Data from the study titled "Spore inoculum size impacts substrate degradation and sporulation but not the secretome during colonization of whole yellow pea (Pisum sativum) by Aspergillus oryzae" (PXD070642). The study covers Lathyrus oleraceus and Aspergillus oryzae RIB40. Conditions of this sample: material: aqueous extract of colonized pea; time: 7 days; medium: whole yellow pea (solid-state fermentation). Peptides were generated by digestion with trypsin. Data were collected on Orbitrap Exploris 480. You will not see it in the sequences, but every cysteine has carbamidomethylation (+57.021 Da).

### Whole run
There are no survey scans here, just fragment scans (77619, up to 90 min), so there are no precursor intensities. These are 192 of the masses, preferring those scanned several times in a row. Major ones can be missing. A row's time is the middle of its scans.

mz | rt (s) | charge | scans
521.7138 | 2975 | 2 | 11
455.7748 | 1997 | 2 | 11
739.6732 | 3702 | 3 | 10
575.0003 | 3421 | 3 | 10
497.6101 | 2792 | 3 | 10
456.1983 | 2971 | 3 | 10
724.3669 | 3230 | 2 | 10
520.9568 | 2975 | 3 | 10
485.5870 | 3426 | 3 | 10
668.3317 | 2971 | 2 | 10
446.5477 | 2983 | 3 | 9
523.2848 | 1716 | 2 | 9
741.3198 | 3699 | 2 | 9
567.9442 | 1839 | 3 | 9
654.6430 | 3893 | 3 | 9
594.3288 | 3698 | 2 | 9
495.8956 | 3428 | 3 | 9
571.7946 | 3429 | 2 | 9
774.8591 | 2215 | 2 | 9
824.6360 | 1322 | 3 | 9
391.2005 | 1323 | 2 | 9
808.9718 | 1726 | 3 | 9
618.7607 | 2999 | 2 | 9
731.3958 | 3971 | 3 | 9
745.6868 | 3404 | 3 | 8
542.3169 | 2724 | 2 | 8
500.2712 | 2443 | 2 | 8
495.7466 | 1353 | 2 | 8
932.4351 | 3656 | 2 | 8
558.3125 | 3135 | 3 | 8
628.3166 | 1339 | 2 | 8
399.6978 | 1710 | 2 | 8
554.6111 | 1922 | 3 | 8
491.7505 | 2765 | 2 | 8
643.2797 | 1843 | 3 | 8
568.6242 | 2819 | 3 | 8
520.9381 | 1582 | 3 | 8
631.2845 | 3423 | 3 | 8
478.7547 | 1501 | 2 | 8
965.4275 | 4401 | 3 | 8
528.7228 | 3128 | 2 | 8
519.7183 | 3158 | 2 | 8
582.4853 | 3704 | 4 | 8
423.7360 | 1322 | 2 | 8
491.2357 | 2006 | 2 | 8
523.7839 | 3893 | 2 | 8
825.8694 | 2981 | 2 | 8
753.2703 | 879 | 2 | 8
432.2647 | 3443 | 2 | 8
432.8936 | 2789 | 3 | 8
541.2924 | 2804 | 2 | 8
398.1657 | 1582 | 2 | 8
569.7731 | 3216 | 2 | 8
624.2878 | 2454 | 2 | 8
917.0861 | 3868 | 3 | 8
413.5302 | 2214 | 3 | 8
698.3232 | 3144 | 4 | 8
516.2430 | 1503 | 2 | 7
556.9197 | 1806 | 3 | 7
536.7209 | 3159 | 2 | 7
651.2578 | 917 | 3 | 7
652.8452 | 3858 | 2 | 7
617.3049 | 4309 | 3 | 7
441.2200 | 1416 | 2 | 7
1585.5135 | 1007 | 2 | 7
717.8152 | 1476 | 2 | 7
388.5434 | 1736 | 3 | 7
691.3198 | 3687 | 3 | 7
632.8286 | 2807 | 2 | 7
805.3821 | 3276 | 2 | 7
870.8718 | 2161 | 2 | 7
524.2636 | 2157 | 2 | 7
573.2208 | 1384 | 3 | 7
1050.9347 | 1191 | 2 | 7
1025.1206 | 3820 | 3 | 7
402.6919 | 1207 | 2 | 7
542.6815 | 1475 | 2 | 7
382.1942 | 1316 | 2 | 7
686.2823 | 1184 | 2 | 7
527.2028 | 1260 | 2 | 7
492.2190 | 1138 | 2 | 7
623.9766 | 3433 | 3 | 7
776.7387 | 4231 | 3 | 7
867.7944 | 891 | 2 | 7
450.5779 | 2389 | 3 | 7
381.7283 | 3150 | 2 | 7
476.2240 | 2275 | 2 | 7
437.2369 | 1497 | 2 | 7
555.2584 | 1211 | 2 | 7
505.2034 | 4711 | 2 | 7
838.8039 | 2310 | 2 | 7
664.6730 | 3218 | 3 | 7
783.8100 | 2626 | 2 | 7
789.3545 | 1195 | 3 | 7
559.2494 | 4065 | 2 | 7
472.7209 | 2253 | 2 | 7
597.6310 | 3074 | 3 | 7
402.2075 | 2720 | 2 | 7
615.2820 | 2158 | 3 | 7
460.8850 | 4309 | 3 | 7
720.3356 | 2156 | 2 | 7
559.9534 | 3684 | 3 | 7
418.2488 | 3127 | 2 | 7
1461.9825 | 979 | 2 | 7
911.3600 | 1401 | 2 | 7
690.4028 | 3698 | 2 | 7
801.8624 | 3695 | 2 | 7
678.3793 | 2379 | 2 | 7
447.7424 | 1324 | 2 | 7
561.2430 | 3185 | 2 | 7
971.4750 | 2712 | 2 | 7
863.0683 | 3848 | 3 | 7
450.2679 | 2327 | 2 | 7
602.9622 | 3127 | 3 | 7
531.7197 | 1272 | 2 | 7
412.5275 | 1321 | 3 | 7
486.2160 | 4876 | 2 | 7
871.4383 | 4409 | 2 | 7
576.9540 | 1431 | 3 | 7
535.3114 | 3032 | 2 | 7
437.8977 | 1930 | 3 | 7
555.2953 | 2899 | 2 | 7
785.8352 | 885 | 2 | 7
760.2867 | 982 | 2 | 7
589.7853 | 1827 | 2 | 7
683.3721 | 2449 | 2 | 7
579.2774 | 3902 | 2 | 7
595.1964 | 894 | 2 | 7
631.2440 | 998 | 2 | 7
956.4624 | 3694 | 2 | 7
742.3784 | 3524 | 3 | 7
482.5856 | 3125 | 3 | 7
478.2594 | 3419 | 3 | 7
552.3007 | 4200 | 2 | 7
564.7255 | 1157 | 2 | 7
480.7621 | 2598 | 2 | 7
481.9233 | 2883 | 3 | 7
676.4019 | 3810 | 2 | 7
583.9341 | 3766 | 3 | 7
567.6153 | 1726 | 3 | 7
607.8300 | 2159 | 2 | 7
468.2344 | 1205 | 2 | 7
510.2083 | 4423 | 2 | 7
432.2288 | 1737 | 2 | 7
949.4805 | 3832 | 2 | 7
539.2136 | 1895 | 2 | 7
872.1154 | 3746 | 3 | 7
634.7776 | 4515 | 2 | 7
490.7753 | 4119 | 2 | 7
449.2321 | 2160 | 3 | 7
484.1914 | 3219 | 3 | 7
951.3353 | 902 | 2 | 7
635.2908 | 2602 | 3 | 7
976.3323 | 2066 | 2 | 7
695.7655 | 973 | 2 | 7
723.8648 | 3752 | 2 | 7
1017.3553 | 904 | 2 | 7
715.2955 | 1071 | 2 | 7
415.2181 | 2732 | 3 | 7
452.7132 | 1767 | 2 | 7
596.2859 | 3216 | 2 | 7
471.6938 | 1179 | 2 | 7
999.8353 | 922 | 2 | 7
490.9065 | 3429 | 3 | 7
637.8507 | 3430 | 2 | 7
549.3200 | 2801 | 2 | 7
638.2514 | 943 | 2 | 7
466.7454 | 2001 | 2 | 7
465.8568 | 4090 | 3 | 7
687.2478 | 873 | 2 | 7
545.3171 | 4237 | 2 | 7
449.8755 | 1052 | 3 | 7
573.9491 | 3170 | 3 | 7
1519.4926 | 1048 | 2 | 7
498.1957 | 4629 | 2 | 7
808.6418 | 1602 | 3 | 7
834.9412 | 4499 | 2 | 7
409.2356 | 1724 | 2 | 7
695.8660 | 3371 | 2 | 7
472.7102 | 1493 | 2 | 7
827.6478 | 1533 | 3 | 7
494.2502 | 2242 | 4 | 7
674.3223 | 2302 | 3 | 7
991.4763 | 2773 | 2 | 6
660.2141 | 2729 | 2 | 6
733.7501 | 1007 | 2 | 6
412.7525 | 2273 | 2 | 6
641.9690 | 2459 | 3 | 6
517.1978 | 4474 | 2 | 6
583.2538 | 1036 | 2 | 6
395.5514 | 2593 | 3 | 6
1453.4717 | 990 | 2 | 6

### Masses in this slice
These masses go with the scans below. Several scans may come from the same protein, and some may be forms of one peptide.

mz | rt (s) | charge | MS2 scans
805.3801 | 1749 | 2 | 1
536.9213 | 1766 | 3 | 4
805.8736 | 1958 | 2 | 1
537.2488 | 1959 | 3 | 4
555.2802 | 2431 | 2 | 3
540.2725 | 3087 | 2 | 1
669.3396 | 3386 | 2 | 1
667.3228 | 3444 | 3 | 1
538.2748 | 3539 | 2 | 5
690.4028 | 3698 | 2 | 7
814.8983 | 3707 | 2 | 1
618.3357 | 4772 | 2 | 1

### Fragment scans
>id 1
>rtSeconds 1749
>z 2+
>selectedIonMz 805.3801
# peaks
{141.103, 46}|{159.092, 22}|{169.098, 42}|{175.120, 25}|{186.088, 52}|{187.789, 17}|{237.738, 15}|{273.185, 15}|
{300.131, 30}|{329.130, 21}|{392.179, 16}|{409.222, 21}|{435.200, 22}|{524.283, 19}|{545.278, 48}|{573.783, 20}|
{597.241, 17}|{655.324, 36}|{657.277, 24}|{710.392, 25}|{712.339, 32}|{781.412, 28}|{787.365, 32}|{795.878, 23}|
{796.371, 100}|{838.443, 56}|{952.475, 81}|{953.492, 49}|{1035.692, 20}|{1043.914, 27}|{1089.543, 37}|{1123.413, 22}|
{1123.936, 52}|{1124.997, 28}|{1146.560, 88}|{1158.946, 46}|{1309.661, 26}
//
Fragment annotation: 175.12 = y1; 409.22 = y3; 710.39 = y6; 781.41 = y7; 838.44 = y8; 952.48 = y9; 1089.54 = y10; 545.28 = y10 2+; 1146.56 = y11; 573.78 = y11 2+; 655.32 = y12 2+; 712.34 = y13 2+; 186.09 = b2; 300.13 = b3; 657.28 = b6; 795.88 = parent-H2O 2+; 796.37 = parent-NH3 2+
Ranking:
1. GQNYGHNGATTVSFR selected as M+1: 99%
From: DNA, SC102 (AO090102000092, Q2UB64)

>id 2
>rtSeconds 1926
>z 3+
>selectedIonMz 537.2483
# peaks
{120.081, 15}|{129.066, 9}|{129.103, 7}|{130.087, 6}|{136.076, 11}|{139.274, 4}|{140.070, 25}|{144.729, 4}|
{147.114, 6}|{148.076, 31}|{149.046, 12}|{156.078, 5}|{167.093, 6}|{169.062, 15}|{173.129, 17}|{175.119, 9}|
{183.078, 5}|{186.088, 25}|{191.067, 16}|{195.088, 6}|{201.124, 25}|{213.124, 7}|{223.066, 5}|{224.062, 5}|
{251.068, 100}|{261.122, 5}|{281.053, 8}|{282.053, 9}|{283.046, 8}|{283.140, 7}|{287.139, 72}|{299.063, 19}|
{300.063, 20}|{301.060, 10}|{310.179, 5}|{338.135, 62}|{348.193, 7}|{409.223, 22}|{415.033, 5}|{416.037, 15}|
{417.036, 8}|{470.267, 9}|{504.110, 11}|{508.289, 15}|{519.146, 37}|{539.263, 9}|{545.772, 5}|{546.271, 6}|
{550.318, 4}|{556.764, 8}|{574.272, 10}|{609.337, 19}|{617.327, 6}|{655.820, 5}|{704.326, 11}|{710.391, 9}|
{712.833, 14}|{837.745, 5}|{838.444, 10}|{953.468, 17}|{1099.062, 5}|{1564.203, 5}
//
Fragment annotation: 175.12 = y1; 409.22 = y3; 508.29 = y4; 609.34 = y5; 710.39 = y6; 838.44 = y8; 953.47 = y9; 545.77 = y10 2+; 574.27 = y11 2+; 655.82 = y12 2+; 712.83 = y13 2+; 186.09 = b2; 704.33 = y13-NH3 2+; 169.06 = b2-NH3; 120.08 = Imm-F; 136.08 = Imm-Y; 546.27 = y10 2+ isotope
Ranking:
1. GQNYGHN[Deamidated]GATTVSFR: 99%
From: DNA, SC102 (AO090102000092, Q2UB64)

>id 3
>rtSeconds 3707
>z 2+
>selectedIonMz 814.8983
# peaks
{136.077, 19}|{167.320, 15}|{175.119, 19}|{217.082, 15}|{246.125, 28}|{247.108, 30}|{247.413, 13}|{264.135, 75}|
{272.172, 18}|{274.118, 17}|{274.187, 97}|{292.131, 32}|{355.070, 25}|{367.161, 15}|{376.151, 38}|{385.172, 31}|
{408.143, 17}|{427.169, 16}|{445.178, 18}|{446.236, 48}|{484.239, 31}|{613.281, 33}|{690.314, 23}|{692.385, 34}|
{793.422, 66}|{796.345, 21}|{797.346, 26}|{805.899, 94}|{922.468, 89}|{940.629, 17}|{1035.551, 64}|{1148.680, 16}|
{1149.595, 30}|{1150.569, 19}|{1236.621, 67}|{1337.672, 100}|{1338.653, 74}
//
Fragment annotation: 175.12 = y1; 274.19 = y2; 446.24 = y4; 793.42 = y7; 922.47 = y8; 1035.55 = y9; 1149.60 = y10; 1236.62 = y11; 1337.67 = y12; 292.13 = b2; 274.12 = b2-H2O; 376.15 = b3-NH3; 690.31 = b6-NH3; 264.14 = a2; 805.90 = parent-H2O 2+; 136.08 = Imm-Y
Ranking:
1. QYTSNLETFVGDVR: 99%
From: DNA, SC102 (AO090102000092, Q2UB64)

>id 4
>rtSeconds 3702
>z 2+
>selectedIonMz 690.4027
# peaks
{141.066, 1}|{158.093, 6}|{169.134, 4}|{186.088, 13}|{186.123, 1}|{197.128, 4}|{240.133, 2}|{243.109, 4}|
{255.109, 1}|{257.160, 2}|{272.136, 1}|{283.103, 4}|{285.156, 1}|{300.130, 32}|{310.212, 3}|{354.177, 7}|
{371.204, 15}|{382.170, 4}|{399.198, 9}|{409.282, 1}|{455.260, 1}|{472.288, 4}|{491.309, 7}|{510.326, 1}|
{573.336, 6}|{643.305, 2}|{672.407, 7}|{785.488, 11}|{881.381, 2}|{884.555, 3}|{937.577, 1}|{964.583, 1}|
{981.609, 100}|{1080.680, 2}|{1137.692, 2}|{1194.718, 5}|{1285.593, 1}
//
Fragment annotation: 472.29 = y4; 573.34 = y5; 672.41 = y6; 785.49 = y7; 884.56 = y8; 981.61 = y9; 491.31 = y9 2+; 1080.68 = y10; 1137.69 = y11; 1194.72 = y12; 186.09 = b2; 243.11 = b3; 300.13 = b4; 399.20 = b5; 455.26 = y4-NH3; 964.58 = y9-NH3; 283.10 = b4-NH3; 382.17 = b5-NH3; 158.09 = a2; 272.14 = a4; 371.20 = a5; 169.13 = internal VP-CO; 197.13 = internal VP; 285.16 = internal AGGV; 310.21 = internal PVL; 409.28 = internal VPVL; 510.33 = internal PVLVT
Ranking:
1. NAGGVPVLVTPLSR: 99%
From: DNA, SC102 (AO090102000092, Q2UB64)

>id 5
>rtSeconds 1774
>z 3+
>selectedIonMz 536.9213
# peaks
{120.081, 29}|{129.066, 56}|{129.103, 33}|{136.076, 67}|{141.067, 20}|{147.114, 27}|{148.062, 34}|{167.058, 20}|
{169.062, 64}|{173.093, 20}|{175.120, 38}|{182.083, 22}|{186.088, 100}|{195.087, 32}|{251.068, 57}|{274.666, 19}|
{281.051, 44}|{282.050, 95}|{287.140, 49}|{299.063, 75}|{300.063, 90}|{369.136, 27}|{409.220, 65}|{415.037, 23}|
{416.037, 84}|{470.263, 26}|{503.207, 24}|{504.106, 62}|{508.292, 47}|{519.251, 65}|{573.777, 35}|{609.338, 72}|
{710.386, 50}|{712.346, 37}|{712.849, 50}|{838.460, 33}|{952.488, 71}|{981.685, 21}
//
Relative to scan 2, this peptide measures about 0.98 Da lighter. The peaks in common include scan 2's b2, y1, y3, y4, y5 and y6. Moved by the same mass, divided by the ion's charge: that scan's y9 to 952.49, y13 2+ to 712.35.
Fragment annotation: 175.12 = y1; 409.22 = y3; 508.29 = y4; 609.34 = y5; 710.39 = y6; 952.49 = y9; 712.35 = y13 2+; 186.09 = b2; 169.06 = b2-NH3; 120.08 = Imm-F; 136.08 = Imm-Y; 712.85 = y13 2+ isotope
Ranking:
1. GQNYGHNGATTVSFR: 99%
From: DNA, SC102 (AO090102000092, Q2UB64)

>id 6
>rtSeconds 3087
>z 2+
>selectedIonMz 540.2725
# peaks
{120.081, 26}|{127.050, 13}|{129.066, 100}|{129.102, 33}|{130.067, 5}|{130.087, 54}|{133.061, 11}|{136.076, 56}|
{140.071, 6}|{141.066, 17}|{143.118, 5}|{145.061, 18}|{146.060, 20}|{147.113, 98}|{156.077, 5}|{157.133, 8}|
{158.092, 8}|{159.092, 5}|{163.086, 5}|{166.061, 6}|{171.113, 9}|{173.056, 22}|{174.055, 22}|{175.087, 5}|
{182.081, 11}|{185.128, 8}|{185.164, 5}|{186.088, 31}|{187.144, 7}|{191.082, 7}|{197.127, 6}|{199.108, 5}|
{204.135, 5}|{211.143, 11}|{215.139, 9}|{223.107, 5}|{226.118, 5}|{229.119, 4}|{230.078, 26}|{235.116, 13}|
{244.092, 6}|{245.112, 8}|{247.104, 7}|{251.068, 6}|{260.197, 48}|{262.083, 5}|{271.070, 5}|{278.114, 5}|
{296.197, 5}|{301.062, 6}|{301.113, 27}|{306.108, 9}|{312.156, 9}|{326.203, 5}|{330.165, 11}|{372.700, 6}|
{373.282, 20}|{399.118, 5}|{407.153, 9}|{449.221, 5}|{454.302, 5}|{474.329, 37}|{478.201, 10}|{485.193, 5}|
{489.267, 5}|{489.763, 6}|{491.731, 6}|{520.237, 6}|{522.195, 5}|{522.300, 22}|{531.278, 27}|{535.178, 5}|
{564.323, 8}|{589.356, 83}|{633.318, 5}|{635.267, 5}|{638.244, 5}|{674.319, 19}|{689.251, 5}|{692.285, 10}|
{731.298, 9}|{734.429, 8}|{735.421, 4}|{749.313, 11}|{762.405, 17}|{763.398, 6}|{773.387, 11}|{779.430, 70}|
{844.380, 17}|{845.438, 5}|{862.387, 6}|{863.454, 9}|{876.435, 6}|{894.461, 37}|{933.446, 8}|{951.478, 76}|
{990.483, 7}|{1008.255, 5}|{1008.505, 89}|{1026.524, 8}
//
Fragment annotation: 147.11 = y1; 260.20 = y2; 373.28 = y3; 474.33 = y4; 589.36 = y5; 779.43 = y6; 894.46 = y7; 951.48 = y8; 1008.51 = y9; 129.07 = b2; 186.09 = b3; 301.11 = b4; 129.10 = y1-H2O; 130.09 = y1-NH3; 762.41 = y6-NH3; 990.48 = y9-H2O; 689.25 = b7-H2O; 158.09 = a3; 145.06 = internal GD-CO; 173.06 = internal GD; 187.14 = internal TL-CO; 197.13 = internal TL-H2O; 215.14 = internal TL; 230.08 = internal GGD; 278.11 = internal DW[Trp->Kynurenin]-CO; 306.11 = internal DW[Trp->Kynurenin]; 312.16 = internal DTL-H2O; 330.17 = internal DTL; 520.24 = internal W[Trp->Kynurenin]DTL; 159.09 = Imm-W
Ranking:
1. AGGDW[Trp->Kynurenin]DTLLK: 90%
From: DNA, SC102 (AO090102000092, Q2UB64)

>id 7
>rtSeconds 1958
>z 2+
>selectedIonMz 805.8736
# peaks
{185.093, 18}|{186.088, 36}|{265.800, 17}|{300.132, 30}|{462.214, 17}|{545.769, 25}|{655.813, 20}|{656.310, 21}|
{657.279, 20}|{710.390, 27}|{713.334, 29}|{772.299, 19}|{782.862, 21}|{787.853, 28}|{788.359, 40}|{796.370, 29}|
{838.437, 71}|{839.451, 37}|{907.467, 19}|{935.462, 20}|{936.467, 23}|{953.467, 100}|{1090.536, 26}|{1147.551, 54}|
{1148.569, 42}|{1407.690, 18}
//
Fragment annotation: 710.39 = y6; 838.44 = y8; 953.47 = y9; 1090.54 = y10; 545.77 = y10 2+; 1147.55 = y11; 655.81 = y12 2+; 186.09 = b2; 300.13 = b3; 657.28 = b6; 772.30 = b7; 935.46 = y9-H2O; 796.37 = parent-H2O 2+; 656.31 = y12 2+ isotope; 936.47 = y9-H2O isotope
Ranking:
1. GQNYGHN[Deamidated]GATTVSFR selected as M+1: 75%
From: DNA, SC102 (AO090102000092, Q2UB64), if the peptide is right

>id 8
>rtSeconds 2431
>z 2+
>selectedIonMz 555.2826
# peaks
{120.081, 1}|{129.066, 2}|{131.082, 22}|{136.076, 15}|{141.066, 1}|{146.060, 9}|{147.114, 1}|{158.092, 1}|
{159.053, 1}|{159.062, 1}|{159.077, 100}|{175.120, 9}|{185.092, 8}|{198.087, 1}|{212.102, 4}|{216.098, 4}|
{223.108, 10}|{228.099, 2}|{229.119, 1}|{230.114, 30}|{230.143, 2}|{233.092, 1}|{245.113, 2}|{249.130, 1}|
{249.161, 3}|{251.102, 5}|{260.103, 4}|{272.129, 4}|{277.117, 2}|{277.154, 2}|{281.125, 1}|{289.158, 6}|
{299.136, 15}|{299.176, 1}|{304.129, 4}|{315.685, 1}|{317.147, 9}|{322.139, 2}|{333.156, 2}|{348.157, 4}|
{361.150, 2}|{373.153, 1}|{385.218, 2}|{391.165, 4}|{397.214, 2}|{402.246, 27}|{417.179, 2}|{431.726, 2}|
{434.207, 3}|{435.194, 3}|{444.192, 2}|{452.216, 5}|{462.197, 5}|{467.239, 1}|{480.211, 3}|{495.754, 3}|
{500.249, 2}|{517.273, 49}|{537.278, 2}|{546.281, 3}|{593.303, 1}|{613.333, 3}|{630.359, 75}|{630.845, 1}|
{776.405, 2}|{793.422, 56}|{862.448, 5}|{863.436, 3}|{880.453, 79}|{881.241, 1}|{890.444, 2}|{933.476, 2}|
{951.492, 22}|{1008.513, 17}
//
Fragment annotation: 175.12 = y1; 402.25 = y3; 517.27 = y4; 630.36 = y5; 315.69 = y5 2+; 793.42 = y6; 397.21 = y6 2+; 880.45 = y7; 951.49 = y8; 1008.51 = y9; 159.08 = b2; 230.11 = b3; 317.15 = b4; 480.21 = b5; 158.09 = y1-NH3; 385.22 = y3-NH3; 500.25 = y4-NH3; 613.33 = y5-NH3; 862.45 = y7-H2O; 431.73 = y7-H2O 2+; 933.48 = y8-H2O; 467.24 = y8-H2O 2+; 495.75 = y9-H2O 2+; 141.07 = b2-H2O; 212.10 = b3-H2O; 299.14 = b4-H2O; 462.20 = b5-H2O; 131.08 = a2; 452.22 = a5; 546.28 = parent-H2O 2+; 129.07 = internal GA; 198.09 = internal GAS-H2O; 216.10 = internal GAS; 223.11 = internal SY-CO; 229.12 = internal ID; 233.09 = internal SY-H2O; 249.16 = internal YI-CO; 251.10 = internal SY; 277.15 = internal YI; 304.13 = internal ASY-H2O; 322.14 = internal ASY; 136.08 = Imm-Y
Ranking:
1. TGASYIDLNR: 99%
From: DNA, SC102 (AO090102000092, Q2UB64)

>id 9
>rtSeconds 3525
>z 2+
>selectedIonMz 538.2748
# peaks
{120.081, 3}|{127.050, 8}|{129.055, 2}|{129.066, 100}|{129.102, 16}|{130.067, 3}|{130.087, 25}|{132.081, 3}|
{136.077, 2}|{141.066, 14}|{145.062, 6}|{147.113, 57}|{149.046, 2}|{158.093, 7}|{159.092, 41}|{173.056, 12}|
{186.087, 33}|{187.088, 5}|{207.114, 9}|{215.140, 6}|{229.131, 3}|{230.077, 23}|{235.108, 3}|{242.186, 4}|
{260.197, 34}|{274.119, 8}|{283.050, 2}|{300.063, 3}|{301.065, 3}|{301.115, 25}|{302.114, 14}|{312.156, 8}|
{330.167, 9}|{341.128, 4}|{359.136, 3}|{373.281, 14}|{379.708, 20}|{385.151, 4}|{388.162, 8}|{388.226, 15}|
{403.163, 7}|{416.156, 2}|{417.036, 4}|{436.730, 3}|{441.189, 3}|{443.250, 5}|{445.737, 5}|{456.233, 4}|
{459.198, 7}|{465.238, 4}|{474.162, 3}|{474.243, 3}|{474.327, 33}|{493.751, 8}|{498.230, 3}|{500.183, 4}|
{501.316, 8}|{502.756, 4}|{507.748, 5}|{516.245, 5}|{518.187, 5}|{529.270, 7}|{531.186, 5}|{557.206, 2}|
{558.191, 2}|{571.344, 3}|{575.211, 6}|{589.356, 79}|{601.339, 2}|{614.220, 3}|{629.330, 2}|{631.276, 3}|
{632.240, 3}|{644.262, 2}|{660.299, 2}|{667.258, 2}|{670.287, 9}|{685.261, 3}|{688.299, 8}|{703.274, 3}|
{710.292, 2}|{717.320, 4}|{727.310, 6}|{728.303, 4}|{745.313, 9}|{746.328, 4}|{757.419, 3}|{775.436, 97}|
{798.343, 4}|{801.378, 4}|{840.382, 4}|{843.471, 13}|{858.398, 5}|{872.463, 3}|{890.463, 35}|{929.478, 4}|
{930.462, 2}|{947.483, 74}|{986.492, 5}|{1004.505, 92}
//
Relative to scan 6, the neutral mass is about 4.00 Da lighter. Recurring here: scan 6's b2, b3, b4, y1, y2, y3, y4 and y5. Moved by the same mass: scan 6's y6 to 775.44, y7 to 890.46, y8 to 947.48, y9 to 1004.51.
Fragment annotation: 147.11 = y1; 260.20 = y2; 373.28 = y3; 474.33 = y4; 589.36 = y5; 775.44 = y6; 388.23 = y6 2+; 890.46 = y7; 445.74 = y7 2+; 947.48 = y8; 474.24 = y8 2+; 1004.51 = y9; 502.76 = y9 2+; 129.07 = b2; 186.09 = b3; 301.12 = b4; 703.27 = b7; 129.10 = y1-H2O; 130.09 = y1-NH3; 242.19 = y2-H2O; 571.34 = y5-H2O; 757.42 = y6-H2O; 379.71 = y6-NH3 2+; 436.73 = y7-H2O 2+; 929.48 = y8-H2O; 930.46 = y8-NH3; 465.24 = y8-H2O 2+; 986.49 = y9-H2O; 493.75 = y9-H2O 2+; 685.26 = b7-H2O; 798.34 = b8-H2O; 158.09 = a3; 529.27 = parent-H2O 2+; 145.06 = internal GD-CO; 173.06 = internal GD; 215.14 = internal TL; 230.08 = internal GGD; 274.12 = internal DW-CO; 302.11 = internal DW; 312.16 = internal DTL-H2O; 330.17 = internal DTL; 359.14 = internal GDW; 385.15 = internal WDT-H2O; 403.16 = internal WDT; 416.16 = internal GGDW; 443.25 = internal DTLL; 474.16 = internal GDWD; 516.25 = internal WDTL; 518.19 = internal DWDT; 159.09 = Imm-W
Ranking:
1. AGGDWDTLLK: 99%
From: DNA, SC102 (AO090102000092, Q2UB64)

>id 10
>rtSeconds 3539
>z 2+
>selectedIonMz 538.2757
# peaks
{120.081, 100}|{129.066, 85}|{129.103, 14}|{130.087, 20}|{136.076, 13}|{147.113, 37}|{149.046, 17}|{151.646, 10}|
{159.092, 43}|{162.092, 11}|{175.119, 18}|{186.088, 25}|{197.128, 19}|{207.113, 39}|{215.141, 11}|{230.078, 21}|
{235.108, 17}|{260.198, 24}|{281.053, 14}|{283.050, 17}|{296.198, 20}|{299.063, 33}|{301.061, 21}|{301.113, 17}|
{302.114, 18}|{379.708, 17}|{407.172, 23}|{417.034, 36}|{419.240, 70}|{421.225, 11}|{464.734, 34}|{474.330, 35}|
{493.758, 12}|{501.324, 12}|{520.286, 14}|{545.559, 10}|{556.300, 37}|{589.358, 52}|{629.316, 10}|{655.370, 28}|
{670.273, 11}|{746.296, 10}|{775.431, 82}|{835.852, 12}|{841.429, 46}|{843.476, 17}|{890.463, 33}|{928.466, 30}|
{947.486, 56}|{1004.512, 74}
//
Same precursor as scan 9 and at about the same time. The peaks in common include that scan's y1, y2, y4, y5, y6, y7, y8 and y9.
Fragment annotation: 147.11 = y1; 260.20 = y2; 474.33 = y4; 589.36 = y5; 775.43 = y6; 890.46 = y7; 947.49 = y8; 1004.51 = y9; 129.07 = b2; 186.09 = b3; 301.11 = b4; 129.10 = y1-H2O; 130.09 = y1-NH3; 379.71 = y6-NH3 2+; 493.76 = y9-H2O 2+; 197.13 = internal TL-H2O; 215.14 = internal TL; 230.08 = internal GGD; 302.11 = internal DW; 159.09 = Imm-W
Ranking:
1. AGGDWDTLLK: 99%
From: DNA, SC102 (AO090102000092, Q2UB64)

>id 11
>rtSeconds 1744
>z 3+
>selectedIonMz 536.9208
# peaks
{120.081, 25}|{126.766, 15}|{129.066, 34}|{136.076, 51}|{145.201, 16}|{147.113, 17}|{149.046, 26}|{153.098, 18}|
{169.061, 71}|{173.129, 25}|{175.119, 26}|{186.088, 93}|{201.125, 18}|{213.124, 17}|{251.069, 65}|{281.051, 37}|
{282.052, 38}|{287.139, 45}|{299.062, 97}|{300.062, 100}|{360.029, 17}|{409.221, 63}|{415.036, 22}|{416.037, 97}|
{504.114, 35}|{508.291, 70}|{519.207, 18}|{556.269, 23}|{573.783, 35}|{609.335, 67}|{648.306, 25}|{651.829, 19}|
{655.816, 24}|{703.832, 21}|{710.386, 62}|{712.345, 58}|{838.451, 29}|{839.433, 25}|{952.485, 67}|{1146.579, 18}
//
The same precursor as scan 5 and at about the same time. The peaks in common include scan 5's b2, y1, y3, y4, y5, y6, y9 and y13 2+.
Fragment annotation: 175.12 = y1; 409.22 = y3; 508.29 = y4; 609.34 = y5; 710.39 = y6; 838.45 = y8; 952.49 = y9; 1146.58 = y11; 573.78 = y11 2+; 712.35 = y13 2+; 186.09 = b2; 703.83 = y13-NH3 2+; 169.06 = b2-NH3; 129.07 = internal GA; 173.13 = internal TV-CO; 201.13 = internal TV; 120.08 = Imm-F; 136.08 = Imm-Y
Ranking:
1. GQNYGHNGATTVSFR: 99%
From: DNA, SC102 (AO090102000092, Q2UB64)

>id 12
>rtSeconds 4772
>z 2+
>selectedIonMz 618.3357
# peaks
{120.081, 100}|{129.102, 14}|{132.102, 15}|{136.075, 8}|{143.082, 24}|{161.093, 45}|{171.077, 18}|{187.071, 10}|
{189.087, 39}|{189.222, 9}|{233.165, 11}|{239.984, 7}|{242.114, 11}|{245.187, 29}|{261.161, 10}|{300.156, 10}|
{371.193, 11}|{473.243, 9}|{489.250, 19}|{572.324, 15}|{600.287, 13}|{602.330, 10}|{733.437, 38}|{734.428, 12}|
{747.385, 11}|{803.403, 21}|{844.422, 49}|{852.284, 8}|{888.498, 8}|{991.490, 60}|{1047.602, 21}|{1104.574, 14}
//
Fragment annotation: 132.10 = y1; 245.19 = y2; 733.44 = y6; 189.09 = b2; 844.42 = b8; 991.49 = b9; 1104.57 = b10; 171.08 = b2-H2O; 242.11 = b3-H2O; 161.09 = a2; 187.07 = internal AD; 233.17 = internal FL-CO; 261.16 = internal FL; 489.25 = internal PPFF; 120.08 = Imm-F
Ranking:
1. STADKPPFFLL: 99%
From: DNA, SC102 (AO090102000092, Q2UB64)

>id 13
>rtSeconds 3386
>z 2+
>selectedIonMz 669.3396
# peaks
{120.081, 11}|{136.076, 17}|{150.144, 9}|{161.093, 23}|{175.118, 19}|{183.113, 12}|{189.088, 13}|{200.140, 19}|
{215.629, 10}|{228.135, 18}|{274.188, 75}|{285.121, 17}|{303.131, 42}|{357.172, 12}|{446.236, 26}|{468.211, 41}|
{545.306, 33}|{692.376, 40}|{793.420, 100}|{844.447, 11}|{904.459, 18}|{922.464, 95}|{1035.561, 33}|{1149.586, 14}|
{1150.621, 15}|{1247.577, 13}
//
Compared with scan 3, the neutral mass is about 291.12 Da lighter. Recurring here: that scan's y1, y2, y4, y7, y8, y9 and y10.
Fragment annotation: 175.12 = y1; 274.19 = y2; 446.24 = y4; 545.31 = y5; 692.38 = y6; 793.42 = y7; 922.46 = y8; 1035.56 = y9; 1149.59 = y10; 189.09 = b2; 303.13 = b3; 904.46 = y8-H2O; 285.12 = b3-H2O; 161.09 = a2; 200.14 = internal NL-CO; 228.14 = internal NL; 120.08 = Imm-F
Ranking:
1. TSNLETFVGDVR: 99%
From: DNA, SC102 (AO090102000092, Q2UB64)

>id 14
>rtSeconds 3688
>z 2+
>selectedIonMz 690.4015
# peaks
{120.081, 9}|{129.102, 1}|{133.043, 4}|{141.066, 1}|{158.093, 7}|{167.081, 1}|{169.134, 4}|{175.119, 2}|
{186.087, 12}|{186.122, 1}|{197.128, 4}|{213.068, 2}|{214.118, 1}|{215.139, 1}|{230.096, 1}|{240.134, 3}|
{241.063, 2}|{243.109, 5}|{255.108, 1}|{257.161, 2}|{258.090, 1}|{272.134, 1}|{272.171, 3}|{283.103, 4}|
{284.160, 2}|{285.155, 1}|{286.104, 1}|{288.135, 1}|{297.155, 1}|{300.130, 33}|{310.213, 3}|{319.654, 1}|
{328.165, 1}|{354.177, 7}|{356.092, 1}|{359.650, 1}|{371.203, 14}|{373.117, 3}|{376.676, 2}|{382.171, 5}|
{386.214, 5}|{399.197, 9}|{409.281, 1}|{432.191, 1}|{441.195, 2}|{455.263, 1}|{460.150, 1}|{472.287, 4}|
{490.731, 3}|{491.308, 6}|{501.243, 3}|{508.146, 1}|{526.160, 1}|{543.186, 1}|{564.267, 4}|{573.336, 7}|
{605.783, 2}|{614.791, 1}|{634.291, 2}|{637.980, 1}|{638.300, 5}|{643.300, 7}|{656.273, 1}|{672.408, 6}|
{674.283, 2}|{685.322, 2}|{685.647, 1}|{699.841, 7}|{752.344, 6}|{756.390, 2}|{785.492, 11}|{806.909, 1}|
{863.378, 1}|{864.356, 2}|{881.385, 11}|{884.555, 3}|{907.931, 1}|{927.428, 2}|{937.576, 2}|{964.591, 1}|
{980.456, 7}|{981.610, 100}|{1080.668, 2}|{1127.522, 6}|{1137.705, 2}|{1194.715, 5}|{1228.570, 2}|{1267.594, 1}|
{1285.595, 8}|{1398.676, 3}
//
Same precursor as scan 4 and at about the same time. Recurring here: scan 4's y6, y7, y8, y9, y9 2+, y10, y11 and y12.
Fragment annotation: 175.12 = y1; 472.29 = y4; 573.34 = y5; 672.41 = y6; 785.49 = y7; 884.56 = y8; 981.61 = y9; 491.31 = y9 2+; 1080.67 = y10; 1137.71 = y11; 1194.72 = y12; 186.09 = b2; 243.11 = b3; 300.13 = b4; 399.20 = b5; 455.26 = y4-NH3; 964.59 = y9-NH3; 283.10 = b4-NH3; 382.17 = b5-NH3; 158.09 = a2; 272.13 = a4; 371.20 = a5; 169.13 = internal VP-CO; 197.13 = internal VP; 214.12 = internal GGV; 285.16 = internal AGGV; 310.21 = internal PVL; 409.28 = internal VPVL
Ranking:
1. NAGGVPVLVTPLSR: 99%
From: DNA, SC102 (AO090102000092, Q2UB64)

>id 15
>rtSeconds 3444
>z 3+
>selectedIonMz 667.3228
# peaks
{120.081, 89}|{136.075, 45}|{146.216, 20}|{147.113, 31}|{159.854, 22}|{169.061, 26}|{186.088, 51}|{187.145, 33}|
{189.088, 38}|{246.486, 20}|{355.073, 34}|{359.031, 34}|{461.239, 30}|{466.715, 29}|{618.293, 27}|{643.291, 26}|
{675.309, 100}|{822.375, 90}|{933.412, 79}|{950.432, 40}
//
Fragment annotation: 147.11 = y1; 675.31 = y6; 822.38 = y7; 950.43 = y8; 186.09 = b2; 933.41 = y8-NH3; 466.72 = y8-H2O 2+; 169.06 = b2-NH3; 461.24 = internal PYVT; 120.08 = Imm-F; 136.08 = Imm-Y
Ranking:
1. ANYQPYVTIQFGNNDQK: 90%
From: DNA, SC102 (AO090102000092, Q2UB64)

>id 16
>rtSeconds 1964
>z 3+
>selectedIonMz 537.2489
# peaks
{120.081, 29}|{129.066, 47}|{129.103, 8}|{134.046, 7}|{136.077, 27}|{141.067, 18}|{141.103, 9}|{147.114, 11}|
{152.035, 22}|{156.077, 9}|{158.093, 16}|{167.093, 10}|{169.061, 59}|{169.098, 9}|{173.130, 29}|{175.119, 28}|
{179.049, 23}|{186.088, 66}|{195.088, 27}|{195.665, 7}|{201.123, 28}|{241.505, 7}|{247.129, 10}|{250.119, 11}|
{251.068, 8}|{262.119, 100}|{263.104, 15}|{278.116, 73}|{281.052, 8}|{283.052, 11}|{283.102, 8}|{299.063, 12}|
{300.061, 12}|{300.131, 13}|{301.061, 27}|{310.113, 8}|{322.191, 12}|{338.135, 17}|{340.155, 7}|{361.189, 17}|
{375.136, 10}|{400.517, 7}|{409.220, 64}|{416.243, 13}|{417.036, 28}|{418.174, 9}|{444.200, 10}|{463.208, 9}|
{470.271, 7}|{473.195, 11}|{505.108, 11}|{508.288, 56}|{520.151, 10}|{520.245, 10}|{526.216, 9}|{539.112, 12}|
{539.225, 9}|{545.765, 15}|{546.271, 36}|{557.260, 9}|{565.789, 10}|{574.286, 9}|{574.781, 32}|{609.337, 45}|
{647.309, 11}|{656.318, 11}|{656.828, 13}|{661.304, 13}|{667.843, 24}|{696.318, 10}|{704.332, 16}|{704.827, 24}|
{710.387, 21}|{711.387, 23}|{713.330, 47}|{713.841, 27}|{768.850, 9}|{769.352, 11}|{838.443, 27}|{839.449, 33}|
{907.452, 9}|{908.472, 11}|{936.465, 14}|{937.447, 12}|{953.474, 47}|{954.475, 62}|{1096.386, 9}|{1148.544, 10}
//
Same precursor as scan 2. The peaks in common include scan 2's y1, y3, y4, y5, y6, y8, y9 and y10 2+.
Fragment annotation: 175.12 = y1; 322.19 = y2; 409.22 = y3; 508.29 = y4; 609.34 = y5; 710.39 = y6; 838.44 = y8; 953.47 = y9; 545.77 = y10 2+; 186.09 = b2; 300.13 = b3; 169.06 = b2-NH3; 283.10 = b3-NH3; 158.09 = a2; 310.11 = internal GHN[Deamidated]; 120.08 = Imm-F; 136.08 = Imm-Y
Ranking:
1. GQNYGHN[Deamidated]GATTVSFR: 99%
From: DNA, SC102 (AO090102000092, Q2UB64)

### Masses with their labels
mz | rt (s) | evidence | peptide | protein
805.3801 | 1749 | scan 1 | GQNYGHNGATTVSFR selected as M+1 | DNA, SC102 (Q2UB64)
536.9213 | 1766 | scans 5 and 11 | GQNYGHNGATTVSFR | DNA, SC102 (Q2UB64)
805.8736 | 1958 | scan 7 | GQNYGHN[Deamidated]GATTVSFR selected as M+1 (uncertain) | DNA, SC102 (Q2UB64), if the peptide is right
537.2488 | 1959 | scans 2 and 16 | GQNYGHN[Deamidated]GATTVSFR | DNA, SC102 (Q2UB64)
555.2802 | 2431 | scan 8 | TGASYIDLNR | DNA, SC102 (Q2UB64)
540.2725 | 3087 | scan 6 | AGGDW[Trp->Kynurenin]DTLLK | DNA, SC102 (Q2UB64)
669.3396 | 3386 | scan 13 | TSNLETFVGDVR | DNA, SC102 (Q2UB64)
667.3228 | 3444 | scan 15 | ANYQPYVTIQFGNNDQK | DNA, SC102 (Q2UB64)
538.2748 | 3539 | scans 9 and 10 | AGGDWDTLLK | DNA, SC102 (Q2UB64)
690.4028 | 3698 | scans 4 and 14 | NAGGVPVLVTPLSR | DNA, SC102 (Q2UB64)
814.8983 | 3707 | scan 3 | QYTSNLETFVGDVR | DNA, SC102 (Q2UB64)
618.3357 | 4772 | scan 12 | STADKPPFFLL | DNA, SC102 (Q2UB64)

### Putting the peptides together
- Scans 1, 2, 3, 4, 5, 6, 8, 9, 10, 11, 12, 13, 14, 15 and 16: 8 peptides of DNA, SC102 (AO090102000092, Q2UB64). These scans cover residues 22-32, 63-87, 94-110, 119-146 and 176-185 of its 260 residues. Scan 7 may belong here too.